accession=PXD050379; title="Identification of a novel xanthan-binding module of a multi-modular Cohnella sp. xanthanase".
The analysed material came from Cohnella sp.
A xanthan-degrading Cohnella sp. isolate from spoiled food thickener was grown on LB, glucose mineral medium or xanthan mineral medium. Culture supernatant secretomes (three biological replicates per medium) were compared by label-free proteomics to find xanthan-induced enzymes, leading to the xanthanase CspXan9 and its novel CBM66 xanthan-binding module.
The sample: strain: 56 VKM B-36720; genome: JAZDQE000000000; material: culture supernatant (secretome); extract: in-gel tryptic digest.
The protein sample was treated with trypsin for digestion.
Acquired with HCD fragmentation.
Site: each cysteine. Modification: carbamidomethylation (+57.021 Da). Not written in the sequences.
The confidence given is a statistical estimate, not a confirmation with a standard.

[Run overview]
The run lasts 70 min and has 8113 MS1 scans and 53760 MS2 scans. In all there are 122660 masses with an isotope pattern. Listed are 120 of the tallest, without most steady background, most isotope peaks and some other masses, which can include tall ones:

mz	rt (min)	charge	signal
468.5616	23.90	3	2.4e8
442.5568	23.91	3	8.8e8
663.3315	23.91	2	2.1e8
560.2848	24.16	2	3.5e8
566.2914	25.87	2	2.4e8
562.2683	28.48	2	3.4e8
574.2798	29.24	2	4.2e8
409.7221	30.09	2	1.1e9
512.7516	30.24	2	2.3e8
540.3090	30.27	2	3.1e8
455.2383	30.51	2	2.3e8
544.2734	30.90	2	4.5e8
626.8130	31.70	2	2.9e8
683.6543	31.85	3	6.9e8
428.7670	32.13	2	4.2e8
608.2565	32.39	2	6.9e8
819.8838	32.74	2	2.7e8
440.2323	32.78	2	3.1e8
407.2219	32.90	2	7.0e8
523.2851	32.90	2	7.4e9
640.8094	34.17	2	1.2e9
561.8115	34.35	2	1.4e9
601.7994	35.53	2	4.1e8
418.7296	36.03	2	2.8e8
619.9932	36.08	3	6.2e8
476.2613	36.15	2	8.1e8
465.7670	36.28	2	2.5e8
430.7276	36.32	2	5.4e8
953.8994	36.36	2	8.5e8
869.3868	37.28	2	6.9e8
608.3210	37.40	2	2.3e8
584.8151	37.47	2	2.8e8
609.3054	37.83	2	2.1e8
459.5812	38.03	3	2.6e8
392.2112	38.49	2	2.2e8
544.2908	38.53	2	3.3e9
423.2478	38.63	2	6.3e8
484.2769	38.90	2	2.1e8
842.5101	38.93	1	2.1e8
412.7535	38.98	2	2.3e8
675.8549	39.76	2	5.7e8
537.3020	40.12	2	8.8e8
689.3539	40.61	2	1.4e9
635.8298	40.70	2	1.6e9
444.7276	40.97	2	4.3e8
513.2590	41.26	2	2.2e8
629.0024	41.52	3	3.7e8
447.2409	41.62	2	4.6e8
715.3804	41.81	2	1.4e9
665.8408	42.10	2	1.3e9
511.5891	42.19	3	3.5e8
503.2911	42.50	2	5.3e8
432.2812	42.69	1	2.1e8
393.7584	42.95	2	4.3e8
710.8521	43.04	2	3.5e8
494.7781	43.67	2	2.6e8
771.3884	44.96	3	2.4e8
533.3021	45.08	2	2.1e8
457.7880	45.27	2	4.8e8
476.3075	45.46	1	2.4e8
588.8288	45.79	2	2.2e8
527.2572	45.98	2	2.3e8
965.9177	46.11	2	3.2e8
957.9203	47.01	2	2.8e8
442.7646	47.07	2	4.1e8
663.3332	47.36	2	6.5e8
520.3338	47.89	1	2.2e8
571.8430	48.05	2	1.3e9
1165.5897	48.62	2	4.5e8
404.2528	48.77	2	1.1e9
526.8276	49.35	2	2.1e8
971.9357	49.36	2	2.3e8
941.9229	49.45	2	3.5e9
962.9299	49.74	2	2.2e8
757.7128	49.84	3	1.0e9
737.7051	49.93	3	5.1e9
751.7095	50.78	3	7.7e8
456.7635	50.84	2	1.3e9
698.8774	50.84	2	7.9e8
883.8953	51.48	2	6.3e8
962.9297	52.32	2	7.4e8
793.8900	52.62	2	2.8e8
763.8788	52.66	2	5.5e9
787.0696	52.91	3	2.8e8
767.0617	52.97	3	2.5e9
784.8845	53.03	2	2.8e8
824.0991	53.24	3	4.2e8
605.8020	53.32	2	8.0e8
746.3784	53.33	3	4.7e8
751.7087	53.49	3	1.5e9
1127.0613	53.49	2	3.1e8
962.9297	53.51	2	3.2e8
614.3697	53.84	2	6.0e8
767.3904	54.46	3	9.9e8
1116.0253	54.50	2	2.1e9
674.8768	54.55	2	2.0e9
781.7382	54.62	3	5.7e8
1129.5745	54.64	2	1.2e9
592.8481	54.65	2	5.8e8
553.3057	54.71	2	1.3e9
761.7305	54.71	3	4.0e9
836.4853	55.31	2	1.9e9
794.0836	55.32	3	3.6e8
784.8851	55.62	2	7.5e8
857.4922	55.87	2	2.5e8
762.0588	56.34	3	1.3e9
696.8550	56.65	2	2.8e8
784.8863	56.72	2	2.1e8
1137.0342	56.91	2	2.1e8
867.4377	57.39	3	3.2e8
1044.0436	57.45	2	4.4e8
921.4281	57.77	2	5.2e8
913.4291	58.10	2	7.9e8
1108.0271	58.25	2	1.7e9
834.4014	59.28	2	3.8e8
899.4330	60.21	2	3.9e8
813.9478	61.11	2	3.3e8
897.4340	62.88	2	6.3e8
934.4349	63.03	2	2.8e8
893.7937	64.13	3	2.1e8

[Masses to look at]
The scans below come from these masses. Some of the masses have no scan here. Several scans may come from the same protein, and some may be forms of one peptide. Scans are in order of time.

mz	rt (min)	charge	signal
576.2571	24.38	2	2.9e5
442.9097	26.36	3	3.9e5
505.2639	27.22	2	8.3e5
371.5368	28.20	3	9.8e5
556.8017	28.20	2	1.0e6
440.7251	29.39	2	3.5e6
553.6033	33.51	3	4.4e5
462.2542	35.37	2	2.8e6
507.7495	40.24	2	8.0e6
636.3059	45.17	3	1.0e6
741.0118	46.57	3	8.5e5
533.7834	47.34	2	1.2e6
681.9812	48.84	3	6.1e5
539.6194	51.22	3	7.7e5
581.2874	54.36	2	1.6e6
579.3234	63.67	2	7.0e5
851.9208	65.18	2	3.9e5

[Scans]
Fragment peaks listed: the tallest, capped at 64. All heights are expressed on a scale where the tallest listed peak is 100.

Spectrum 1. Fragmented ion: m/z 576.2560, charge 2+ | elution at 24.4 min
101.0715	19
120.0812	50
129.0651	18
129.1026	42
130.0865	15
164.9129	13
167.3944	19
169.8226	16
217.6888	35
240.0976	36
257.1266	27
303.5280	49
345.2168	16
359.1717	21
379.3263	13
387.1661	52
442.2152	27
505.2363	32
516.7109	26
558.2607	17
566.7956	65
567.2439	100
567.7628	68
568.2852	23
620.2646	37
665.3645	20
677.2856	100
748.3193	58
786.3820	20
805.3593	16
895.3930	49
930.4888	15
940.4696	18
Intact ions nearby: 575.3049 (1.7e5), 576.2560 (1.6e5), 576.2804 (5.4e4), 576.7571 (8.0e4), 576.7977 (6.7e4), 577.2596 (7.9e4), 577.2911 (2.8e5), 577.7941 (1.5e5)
What each peak is: no assignments
Rank 1: not identified

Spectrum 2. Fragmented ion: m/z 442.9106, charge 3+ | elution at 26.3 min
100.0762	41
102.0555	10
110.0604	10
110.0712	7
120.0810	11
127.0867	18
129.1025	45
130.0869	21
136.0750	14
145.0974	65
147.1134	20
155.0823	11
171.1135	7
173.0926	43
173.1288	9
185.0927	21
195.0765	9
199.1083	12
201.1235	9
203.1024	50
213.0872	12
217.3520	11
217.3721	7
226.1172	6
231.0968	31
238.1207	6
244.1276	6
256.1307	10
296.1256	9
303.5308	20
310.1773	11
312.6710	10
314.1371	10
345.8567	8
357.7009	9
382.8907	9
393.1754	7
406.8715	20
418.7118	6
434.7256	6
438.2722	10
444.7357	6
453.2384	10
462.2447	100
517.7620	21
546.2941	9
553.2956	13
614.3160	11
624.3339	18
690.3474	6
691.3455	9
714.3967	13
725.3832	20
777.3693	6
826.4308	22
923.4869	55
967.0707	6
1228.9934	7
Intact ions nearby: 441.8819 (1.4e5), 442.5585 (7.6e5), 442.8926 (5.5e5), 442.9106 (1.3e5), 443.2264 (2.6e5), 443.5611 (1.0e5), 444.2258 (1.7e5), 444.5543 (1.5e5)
What each peak is:
- imm E, 102.0555
- y1-H2O, 129.1025
- y1-NH3, 130.0869
- y1, 147.1134
- y11(2+), 614.3160
- b6, 624.3339
- b8, 923.4869
Rank 1: VPAENLLWEAGK
Assignment confidence: 0.45
From: a variant or close relative of Acyl-CoA dehydrogenase family protein (KB449_17065, A0ABT6TK69, Cohnella hashimotonis), if the peptide is right

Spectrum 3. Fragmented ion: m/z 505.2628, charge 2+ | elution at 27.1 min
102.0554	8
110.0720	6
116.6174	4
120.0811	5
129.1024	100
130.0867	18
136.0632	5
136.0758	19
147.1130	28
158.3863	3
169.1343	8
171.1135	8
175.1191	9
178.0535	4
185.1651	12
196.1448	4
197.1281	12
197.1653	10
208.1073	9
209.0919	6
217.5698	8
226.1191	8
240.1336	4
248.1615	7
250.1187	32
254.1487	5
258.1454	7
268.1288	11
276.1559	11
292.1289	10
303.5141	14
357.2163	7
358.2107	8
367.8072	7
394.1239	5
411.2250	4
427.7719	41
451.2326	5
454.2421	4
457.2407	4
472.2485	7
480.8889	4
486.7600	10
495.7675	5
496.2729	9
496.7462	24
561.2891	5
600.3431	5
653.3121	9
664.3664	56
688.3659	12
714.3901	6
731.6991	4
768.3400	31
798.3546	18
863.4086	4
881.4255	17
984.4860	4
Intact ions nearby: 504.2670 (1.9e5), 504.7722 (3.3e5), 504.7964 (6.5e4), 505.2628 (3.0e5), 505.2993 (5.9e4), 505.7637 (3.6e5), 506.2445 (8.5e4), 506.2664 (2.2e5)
What each peak is:
- imm E, 102.0554
- y1-H2O, 129.1024
- y1-NH3, 130.0867
- imm Y, 136.0758
- y1, 147.1130
- y2-H2O, 258.1454
- y2, 276.1559
- b3, 357.2163
- N[+0.9840]DY internal, 394.1239
- b4, 472.2485
- parent-NH3(2+), 496.7462
- y5, 653.3121
- y6, 768.3400
- b7, 863.4086
- y7, 881.4255
Rank 1: KIN[+0.9840]DYVEK
Assignment confidence: 0.99
From: Alpha-1-antiproteinase (SERPINA1, P34955, Bos taurus), a common contaminant

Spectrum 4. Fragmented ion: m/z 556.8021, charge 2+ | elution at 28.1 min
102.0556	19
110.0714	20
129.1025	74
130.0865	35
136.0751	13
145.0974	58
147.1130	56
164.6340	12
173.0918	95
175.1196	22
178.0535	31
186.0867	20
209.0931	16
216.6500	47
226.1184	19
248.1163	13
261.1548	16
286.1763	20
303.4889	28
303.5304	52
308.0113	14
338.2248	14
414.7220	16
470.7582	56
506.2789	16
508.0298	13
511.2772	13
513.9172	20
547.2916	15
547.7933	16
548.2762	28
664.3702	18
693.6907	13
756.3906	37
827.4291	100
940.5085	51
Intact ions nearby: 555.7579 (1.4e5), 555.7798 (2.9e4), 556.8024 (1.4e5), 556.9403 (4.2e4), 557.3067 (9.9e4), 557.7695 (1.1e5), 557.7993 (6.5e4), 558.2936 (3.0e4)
What each peak is:
- imm E, 102.0556
- imm H, 110.0714
- y1-H2O, 129.1025
- y1-NH3, 130.0865
- a2, 145.0974
- y1, 147.1130
- b2, 173.0918
- b3, 286.1763
- y8(2+), 470.7582
- y9(2+), 506.2789
- parent-H2O(2+), 547.7933
- y6, 756.3906
- y7, 827.4291
- y8, 940.5085
Rank 1: TAIAEHETLK
Assignment confidence: 0.99
From: serine-type D-Ala-D-Ala carboxypeptidase (KB449_30670, A0ABT6TR75, Cohnella hashimotonis)

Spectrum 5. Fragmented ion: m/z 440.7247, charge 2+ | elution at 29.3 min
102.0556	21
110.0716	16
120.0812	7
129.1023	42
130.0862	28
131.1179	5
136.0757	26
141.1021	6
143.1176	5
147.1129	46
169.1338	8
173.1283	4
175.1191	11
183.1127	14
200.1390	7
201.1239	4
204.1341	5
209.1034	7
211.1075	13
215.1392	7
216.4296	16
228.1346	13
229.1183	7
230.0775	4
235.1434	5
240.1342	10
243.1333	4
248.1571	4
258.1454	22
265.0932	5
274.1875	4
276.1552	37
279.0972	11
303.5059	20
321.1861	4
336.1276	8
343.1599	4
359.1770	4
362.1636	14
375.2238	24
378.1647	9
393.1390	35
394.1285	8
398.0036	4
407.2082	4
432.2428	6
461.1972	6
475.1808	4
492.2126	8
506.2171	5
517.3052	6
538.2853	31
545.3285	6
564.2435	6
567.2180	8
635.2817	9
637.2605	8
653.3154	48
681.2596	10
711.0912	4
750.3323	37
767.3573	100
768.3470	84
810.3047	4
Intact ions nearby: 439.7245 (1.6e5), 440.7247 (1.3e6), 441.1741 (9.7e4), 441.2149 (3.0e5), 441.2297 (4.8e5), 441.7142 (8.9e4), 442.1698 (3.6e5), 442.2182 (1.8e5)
Relative to scan 3, this peptide measures about 129.08 Da lighter. The peaks in common include that scan's y1, y2 and y5. Shifted by that mass: scan 3's b3 to 228.1346 (b2 here).
What each peak is:
- imm E, 102.0556
- y1-H2O, 129.1023
- y1-NH3, 130.0862
- imm Y, 136.0757
- y1, 147.1129
- a2, 200.1390
- VE-CO internal, 201.1239
- b2-NH3, 211.1075
- b2, 228.1346
- VE internal, 229.1183
- ND internal, 230.0775
- y2-H2O, 258.1454
- y2, 276.1552
- DY internal, 279.0972
- b3, 343.1599
- y3, 375.2238
- DYV internal, 378.1647
- NDY internal, 393.1390
- NDYV internal, 492.2126
- y4, 538.2853
- y5, 653.3154
- y6-NH3, 750.3323
- y6, 767.3573
Rank 1: INDYVEK
Assignment confidence: 0.99
From: Alpha-1-antiproteinase (SERPINA1, P34955, Bos taurus), a common contaminant

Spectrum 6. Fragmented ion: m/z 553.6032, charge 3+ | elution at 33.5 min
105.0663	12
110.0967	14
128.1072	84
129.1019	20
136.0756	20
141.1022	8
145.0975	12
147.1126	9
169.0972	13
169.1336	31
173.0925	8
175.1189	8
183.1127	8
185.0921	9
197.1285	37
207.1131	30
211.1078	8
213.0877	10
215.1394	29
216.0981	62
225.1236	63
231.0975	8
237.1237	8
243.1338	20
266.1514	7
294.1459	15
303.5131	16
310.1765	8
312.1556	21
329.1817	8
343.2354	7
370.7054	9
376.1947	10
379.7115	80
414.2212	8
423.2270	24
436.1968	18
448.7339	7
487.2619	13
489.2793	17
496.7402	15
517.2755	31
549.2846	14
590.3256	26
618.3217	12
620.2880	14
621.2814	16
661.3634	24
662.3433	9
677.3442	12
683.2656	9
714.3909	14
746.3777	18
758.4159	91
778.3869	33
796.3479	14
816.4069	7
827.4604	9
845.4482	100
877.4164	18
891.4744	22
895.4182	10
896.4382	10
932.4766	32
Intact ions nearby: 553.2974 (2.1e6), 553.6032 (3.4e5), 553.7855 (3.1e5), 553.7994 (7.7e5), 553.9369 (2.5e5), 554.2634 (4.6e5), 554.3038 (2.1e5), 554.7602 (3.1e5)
What each peak is:
- y1-H2O, 129.1019
- imm Y, 136.0756
- a2, 145.0975
- y1, 147.1126
- b2, 173.0925
- y5, 620.2880
- y7, 816.4069
Rank 1: ATYTYKDPVTQEDK
Assignment confidence: 0.90
From: serine-type D-Ala-D-Ala carboxypeptidase (KB449_30670, A0ABT6TR75, Cohnella hashimotonis)

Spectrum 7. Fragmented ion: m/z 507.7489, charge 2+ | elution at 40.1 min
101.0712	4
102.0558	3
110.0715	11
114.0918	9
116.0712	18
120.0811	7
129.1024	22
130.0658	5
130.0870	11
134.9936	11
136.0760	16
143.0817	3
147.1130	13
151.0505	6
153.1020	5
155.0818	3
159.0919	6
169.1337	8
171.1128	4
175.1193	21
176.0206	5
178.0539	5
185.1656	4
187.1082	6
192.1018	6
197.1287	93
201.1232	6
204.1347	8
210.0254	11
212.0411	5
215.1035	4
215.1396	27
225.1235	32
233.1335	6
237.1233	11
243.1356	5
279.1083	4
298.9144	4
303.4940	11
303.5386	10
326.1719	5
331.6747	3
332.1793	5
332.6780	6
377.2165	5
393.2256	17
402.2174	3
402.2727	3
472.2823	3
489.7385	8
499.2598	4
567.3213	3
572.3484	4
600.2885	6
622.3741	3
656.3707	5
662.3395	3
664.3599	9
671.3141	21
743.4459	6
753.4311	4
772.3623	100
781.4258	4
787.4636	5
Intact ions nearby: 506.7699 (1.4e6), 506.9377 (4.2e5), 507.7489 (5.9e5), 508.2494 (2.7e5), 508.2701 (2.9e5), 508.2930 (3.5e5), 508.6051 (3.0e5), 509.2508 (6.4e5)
What each peak is:
- imm E, 102.0558
- imm F, 120.0811
- imm Y, 136.0760
- y1, 175.1193
- b2-H2O, 197.1287
- b2, 215.1396
- b3-H2O, 326.1719
- y3, 393.2256
- y5, 671.3141
Rank 1: TIEDYFAR
Assignment confidence: 0.30
From: Glycosyl hydrolase (KB449_07245, A0ABT6TFM3, Cohnella hashimotonis), if the peptide is right

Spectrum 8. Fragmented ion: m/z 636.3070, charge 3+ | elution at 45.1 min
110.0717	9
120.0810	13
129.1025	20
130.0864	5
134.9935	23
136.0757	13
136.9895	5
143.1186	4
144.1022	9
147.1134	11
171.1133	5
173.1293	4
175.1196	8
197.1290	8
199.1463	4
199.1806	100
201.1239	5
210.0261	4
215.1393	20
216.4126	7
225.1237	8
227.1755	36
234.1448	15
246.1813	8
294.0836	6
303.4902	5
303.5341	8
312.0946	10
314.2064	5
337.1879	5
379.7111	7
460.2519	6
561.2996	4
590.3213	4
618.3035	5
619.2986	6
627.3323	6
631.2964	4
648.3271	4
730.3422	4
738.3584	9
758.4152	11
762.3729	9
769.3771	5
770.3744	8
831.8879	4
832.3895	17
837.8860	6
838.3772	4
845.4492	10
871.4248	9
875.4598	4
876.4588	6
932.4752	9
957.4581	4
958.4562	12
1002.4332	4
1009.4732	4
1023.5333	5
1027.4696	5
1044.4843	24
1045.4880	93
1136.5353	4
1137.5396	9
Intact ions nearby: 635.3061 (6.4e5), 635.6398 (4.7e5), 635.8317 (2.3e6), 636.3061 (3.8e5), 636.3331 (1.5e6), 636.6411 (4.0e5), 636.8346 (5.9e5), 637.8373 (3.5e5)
What each peak is:
- imm H, 110.0717
- imm F, 120.0810
- y1, 175.1196
- b2-NH3, 225.1237
- y4, 460.2519
- y5, 561.2996
- y6-NH3, 631.2964
- y6, 648.3271
- y13(2+), 738.3584
- y7, 762.3729
- y15(2+), 832.3895
- y8, 875.4598
- y8 isotope, 876.4588
Rank 1: QLGMNDSHFINSTGLDR isolated at M+2
Assignment confidence: 0.90
From: serine-type D-Ala-D-Ala carboxypeptidase (KB449_30670, A0ABT6TR75, Cohnella hashimotonis)

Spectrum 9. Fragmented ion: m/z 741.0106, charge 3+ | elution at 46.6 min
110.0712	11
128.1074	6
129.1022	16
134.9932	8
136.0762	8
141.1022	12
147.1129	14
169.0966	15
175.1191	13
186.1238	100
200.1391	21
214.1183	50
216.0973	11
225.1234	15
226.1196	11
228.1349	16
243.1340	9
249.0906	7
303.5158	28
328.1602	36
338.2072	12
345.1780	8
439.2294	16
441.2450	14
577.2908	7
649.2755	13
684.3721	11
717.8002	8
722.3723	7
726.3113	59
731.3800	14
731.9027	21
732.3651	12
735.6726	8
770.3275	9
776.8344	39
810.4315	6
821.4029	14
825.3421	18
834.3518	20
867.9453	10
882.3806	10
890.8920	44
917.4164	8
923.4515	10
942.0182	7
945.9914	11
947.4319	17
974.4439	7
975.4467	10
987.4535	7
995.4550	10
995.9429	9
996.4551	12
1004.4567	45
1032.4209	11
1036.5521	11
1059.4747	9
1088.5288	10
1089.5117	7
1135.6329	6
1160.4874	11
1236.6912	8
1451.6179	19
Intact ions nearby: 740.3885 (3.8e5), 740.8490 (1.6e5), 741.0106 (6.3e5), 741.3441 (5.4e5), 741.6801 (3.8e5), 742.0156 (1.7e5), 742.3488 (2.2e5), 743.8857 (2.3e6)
What each peak is:
- imm H, 110.0712
- imm Y, 136.0762
- y1, 175.1191
- a2, 186.1238
- NI-CO internal, 200.1391
- b2, 214.1183
- NI internal, 228.1349
- b3, 328.1602
- y3, 439.2294
- b4, 441.2450
- y10(2+), 649.2755
- y12-NH3(2+), 717.8002
- y12(2+), 726.3113
- y6, 770.3275
- y13(2+), 776.8344
- y14-H2O(2+), 825.3421
- y14(2+), 834.3518
- y15-NH3(2+), 882.3806
- y15(2+), 890.8920
- y16(2+), 947.4319
- y17-H2O(2+), 995.4550
- y17-NH3(2+), 995.9429
- y17(2+), 1004.4567
- y8, 1032.4209
- y9, 1160.4874
- y12, 1451.6179
Rank 1: NVNILDTPGHQDFSEDTYR
Assignment confidence: 0.99
From: Peptide chain release factor 3 (prfC, A0ABT6TLQ7, Cohnella hashimotonis)

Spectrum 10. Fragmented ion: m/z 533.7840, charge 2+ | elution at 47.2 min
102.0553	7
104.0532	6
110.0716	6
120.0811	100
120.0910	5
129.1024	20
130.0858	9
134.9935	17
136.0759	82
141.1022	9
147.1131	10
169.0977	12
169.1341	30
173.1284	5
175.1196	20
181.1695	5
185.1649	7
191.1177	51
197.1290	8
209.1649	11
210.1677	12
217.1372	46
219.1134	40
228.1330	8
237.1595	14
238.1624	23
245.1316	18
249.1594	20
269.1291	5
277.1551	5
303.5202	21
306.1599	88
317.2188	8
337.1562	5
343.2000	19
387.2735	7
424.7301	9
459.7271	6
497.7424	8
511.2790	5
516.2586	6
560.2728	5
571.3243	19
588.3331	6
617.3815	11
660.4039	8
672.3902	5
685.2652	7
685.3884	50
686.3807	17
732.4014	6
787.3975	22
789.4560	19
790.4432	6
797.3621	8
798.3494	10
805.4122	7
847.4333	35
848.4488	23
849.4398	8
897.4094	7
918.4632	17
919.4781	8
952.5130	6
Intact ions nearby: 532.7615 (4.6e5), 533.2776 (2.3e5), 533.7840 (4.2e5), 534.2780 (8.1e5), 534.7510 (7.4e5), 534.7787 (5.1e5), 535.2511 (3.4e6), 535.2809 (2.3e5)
What each peak is:
- imm F, 120.0811
- y1-H2O, 129.1024
- y1-NH3, 130.0858
- imm Y, 136.0759
- y1, 147.1131
- a2, 191.1177
- b2, 219.1134
- y3, 317.2188
- y7(2+), 343.2000
- y8(2+), 424.7301
- y6, 588.3331
- y7, 685.3884
- y8, 848.4488
Rank 1: FAYPGVDGLK
Assignment confidence: 0.99
From: serine-type D-Ala-D-Ala carboxypeptidase (KB449_30670, A0ABT6TR75, Cohnella hashimotonis)

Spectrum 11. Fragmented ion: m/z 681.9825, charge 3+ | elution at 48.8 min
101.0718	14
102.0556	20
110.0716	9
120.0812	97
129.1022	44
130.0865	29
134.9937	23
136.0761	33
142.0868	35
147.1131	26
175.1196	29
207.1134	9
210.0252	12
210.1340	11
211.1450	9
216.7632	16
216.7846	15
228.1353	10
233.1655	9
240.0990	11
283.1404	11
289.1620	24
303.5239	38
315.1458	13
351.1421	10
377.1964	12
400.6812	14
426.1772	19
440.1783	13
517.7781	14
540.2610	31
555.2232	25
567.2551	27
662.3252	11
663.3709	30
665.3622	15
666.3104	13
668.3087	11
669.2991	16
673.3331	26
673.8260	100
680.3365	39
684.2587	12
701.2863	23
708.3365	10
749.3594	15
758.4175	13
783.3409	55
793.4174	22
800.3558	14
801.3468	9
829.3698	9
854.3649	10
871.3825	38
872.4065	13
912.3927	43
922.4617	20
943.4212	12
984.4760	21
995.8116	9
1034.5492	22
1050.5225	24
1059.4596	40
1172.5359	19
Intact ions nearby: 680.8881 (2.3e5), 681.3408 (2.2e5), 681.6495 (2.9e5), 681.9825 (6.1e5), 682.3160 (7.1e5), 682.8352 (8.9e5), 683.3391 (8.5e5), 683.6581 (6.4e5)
What each peak is:
- imm E, 102.0556
- imm F, 120.0812
- imm Y, 136.0761
- y1, 175.1196
- b6(2+), 351.1421
- y3, 377.1964
- b7(2+), 400.6812
- y4, 540.2610
- y5, 669.2991
- b6-NH3, 684.2587
- b6, 701.2863
- y6, 783.3409
- b7, 800.3558
- b8-NH3, 854.3649
- b8, 871.3825
- y7, 912.3927
- b9, 984.4760
- y8, 1059.4596
- y9, 1172.5359
Rank 1: DKNDNNVALFENEYAMR isolated at M+1
Assignment confidence: 0.99
From: Peptide chain release factor 3 (prfC, A0ABT6TLQ7, Cohnella hashimotonis)

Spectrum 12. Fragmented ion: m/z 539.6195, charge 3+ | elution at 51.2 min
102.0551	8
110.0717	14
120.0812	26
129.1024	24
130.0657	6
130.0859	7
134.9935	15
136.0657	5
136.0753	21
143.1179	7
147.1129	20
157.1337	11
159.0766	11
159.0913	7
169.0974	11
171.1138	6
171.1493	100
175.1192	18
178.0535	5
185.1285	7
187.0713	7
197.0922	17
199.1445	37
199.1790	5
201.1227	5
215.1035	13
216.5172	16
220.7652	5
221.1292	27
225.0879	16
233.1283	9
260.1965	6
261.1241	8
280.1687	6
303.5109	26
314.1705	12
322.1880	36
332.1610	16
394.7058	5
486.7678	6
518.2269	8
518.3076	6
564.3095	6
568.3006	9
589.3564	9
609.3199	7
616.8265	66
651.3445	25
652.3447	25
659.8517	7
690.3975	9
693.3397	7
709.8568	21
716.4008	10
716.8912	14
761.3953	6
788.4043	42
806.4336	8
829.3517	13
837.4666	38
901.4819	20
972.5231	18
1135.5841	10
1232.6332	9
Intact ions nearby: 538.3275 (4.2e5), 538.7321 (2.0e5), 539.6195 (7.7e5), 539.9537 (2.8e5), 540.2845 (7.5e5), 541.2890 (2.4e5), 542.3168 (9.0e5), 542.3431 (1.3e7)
What each peak is:
- imm E, 102.0551
- imm H, 110.0717
- imm F, 120.0812
- imm Y, 136.0753
- AL-CO internal, 157.1337
- DA-CO internal, 159.0766
- AP internal, 169.0974
- a2, 171.1493
- y1, 175.1192
- AL internal, 185.1285
- DA internal, 187.0713
- b2, 199.1445
- SL internal, 201.1227
- VD internal, 215.1035
- PY-CO internal, 233.1283
- PY internal, 261.1241
- b3, 314.1705
- y2, 322.1880
- APY internal, 332.1610
- y6(2+), 394.7058
- y8(2+), 486.7678
- y4, 564.3095
- y9(2+), 568.3006
- y10(2+), 616.8265
- y5, 651.3445
- y11(2+), 652.3447
- y12(2+), 709.8568
- y6, 788.4043
- y7, 901.4819
- y8, 972.5231
- y9, 1135.5841
- y10, 1232.6332
Rank 1: VVDAPYALHSLEFR
Assignment confidence: 0.99
From: Peptidase M20 domain-containing protein 2 (KB449_20870, A0ABT6TKQ4, Cohnella hashimotonis)

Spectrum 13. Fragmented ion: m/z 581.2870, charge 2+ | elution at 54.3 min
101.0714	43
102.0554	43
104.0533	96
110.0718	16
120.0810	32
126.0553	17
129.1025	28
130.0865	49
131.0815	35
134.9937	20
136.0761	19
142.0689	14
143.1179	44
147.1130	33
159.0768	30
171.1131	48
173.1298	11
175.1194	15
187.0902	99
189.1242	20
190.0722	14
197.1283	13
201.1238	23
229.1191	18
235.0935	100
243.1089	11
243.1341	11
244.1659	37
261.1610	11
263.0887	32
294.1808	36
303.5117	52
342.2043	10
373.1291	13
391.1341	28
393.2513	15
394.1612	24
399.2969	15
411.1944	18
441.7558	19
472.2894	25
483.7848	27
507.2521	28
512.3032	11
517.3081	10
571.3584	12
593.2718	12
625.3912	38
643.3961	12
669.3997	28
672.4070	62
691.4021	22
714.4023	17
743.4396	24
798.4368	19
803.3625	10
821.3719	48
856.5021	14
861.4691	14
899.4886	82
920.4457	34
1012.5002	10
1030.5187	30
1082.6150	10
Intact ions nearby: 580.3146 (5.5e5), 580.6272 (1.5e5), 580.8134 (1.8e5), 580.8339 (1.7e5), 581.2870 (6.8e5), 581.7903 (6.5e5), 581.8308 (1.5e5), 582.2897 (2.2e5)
What each peak is:
- imm E, 102.0554
- imm M, 104.0533
- imm F, 120.0810
- y1-H2O, 129.1025
- y1-NH3, 130.0865
- imm Y, 136.0761
- y1, 147.1130
- a2, 235.0935
- b2, 263.0887
- y2, 294.1808
- y3, 393.2513
- TEY internal, 394.1612
- y8-NH3(2+), 507.2521
- y5, 669.3997
- y6, 798.4368
- y7, 899.4886
- y8, 1030.5187
Rank 1: MMTEYLVFK
Assignment confidence: 0.99
From: serine-type D-Ala-D-Ala carboxypeptidase (KB449_30670, A0ABT6TR75, Cohnella hashimotonis)

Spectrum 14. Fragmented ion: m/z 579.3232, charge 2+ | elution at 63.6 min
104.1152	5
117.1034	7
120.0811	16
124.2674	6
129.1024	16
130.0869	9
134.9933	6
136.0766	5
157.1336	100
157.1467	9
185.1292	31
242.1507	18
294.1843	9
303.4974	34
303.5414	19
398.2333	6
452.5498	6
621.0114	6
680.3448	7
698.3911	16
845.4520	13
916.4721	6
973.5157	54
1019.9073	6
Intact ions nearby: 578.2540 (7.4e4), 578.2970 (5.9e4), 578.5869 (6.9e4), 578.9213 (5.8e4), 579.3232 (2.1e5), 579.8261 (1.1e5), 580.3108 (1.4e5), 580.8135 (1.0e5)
What each peak is:
- imm F, 120.0811
- y1-H2O, 129.1024
- y1-NH3, 130.0869
- a2, 157.1336
- b2, 185.1292
- b3, 242.1507
- y2, 294.1843
- y6, 698.3911
- y7, 845.4520
- y9, 973.5157
Rank 1: AIGAFFSGLFK
Assignment confidence: 0.99
From: serine-type D-Ala-D-Ala carboxypeptidase (KB449_30670, A0ABT6TR75, Cohnella hashimotonis)

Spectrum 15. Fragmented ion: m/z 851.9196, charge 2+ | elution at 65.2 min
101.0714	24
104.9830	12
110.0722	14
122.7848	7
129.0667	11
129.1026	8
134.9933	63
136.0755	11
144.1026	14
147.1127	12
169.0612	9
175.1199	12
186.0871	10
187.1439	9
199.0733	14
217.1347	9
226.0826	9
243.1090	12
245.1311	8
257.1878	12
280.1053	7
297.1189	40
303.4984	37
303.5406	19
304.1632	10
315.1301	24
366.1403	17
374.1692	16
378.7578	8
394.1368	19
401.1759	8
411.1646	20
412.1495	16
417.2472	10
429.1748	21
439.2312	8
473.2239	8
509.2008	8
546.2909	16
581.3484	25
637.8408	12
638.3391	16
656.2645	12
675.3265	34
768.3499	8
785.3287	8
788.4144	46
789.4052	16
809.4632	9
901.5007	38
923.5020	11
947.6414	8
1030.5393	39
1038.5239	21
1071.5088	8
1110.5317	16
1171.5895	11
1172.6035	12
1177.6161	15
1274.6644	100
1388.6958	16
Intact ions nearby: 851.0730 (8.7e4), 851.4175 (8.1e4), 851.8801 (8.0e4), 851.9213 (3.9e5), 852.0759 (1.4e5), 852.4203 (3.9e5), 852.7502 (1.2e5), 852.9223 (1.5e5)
What each peak is:
- imm Q, 101.0714
- b2-H2O, 169.0612
- y1, 175.1199
- GQ internal, 186.0871
- PF-CO internal, 217.1347
- QN internal, 243.1090
- PF internal, 245.1311
- b3-H2O, 297.1189
- y2, 304.1632
- b3, 315.1301
- PFE internal, 374.1692
- a4, 401.1759
- b4-H2O, 411.1646
- b4-NH3, 412.1495
- y3, 417.2472
- b4, 429.1748
- b5-NH3, 509.2008
- y4, 546.2909
- y10(2+), 637.8408
- y10(2+) isotope, 638.3391
- b6-NH3, 656.2645
- y5, 675.3265
- y6, 788.4144
- y7, 901.5007
- y8, 1030.5393
- y9, 1177.6161
- y10, 1274.6644
- y11, 1388.6958
Rank 1: EGQNPFELLEEIER
Assignment confidence: 0.99
From: Peptide chain release factor 3 (prfC, A0ABT6TLQ7, Cohnella hashimotonis)

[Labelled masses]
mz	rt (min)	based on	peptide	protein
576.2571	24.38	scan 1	unlabelled	-
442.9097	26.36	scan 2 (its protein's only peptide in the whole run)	VPAENLLWEAGK (only a guess)	a variant or close relative of Acyl-CoA dehydrogenase family protein (A0ABT6TK69), if the peptide is right (rests on one peptide)
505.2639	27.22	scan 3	KIN[+0.9840]DYVEK	SERPINA1 of Bos taurus, a contaminant
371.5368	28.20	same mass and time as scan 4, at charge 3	TAIAEHETLK	serine-type D-Ala-D-Ala carboxypeptidase (A0ABT6TR75)
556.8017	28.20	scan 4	TAIAEHETLK	serine-type D-Ala-D-Ala carboxypeptidase (A0ABT6TR75)
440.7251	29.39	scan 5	INDYVEK	SERPINA1 of Bos taurus, a contaminant
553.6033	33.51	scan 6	ATYTYKDPVTQEDK	serine-type D-Ala-D-Ala carboxypeptidase (A0ABT6TR75)
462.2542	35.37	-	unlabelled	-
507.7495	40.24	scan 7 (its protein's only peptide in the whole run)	TIEDYFAR (only a guess)	Glycosyl hydrolase (A0ABT6TFM3), if the peptide is right (rests on one peptide)
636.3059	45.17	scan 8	QLGMNDSHFINSTGLDR isolated at M+2	serine-type D-Ala-D-Ala carboxypeptidase (A0ABT6TR75)
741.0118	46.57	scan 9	NVNILDTPGHQDFSEDTYR	prfC
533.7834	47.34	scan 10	FAYPGVDGLK	serine-type D-Ala-D-Ala carboxypeptidase (A0ABT6TR75)
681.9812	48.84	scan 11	DKNDNNVALFENEYAMR isolated at M+1	prfC
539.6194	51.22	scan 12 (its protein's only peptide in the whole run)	VVDAPYALHSLEFR	Peptidase M20 domain-containing protein 2 (A0ABT6TKQ4) (rests on one peptide)
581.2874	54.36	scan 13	MMTEYLVFK	serine-type D-Ala-D-Ala carboxypeptidase (A0ABT6TR75)
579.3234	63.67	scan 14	AIGAFFSGLFK	serine-type D-Ala-D-Ala carboxypeptidase (A0ABT6TR75)
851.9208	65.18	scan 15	EGQNPFELLEEIER	prfC

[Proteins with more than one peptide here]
- Scans 3 and 5: 2 peptides of Alpha-1-antiproteinase (SERPINA1, P34955, Bos taurus), a common contaminant. These scans cover residues 178-185 of its 416 residues.
- Scans 4, 6, 8, 10, 13 and 14: 6 peptides of serine-type D-Ala-D-Ala carboxypeptidase (KB449_30670, A0ABT6TR75, Cohnella hashimotonis). These scans cover residues 82-90, 167-183, 258-267, 330-339, 393-406 and 430-440 of its 446 residues.
- Scans 9, 11 and 15: 3 peptides of Peptide chain release factor 3 (prfC, A0ABT6TLQ7, Cohnella hashimotonis). These scans cover residues 86-104, 150-163 and 496-512 of its 528 residues.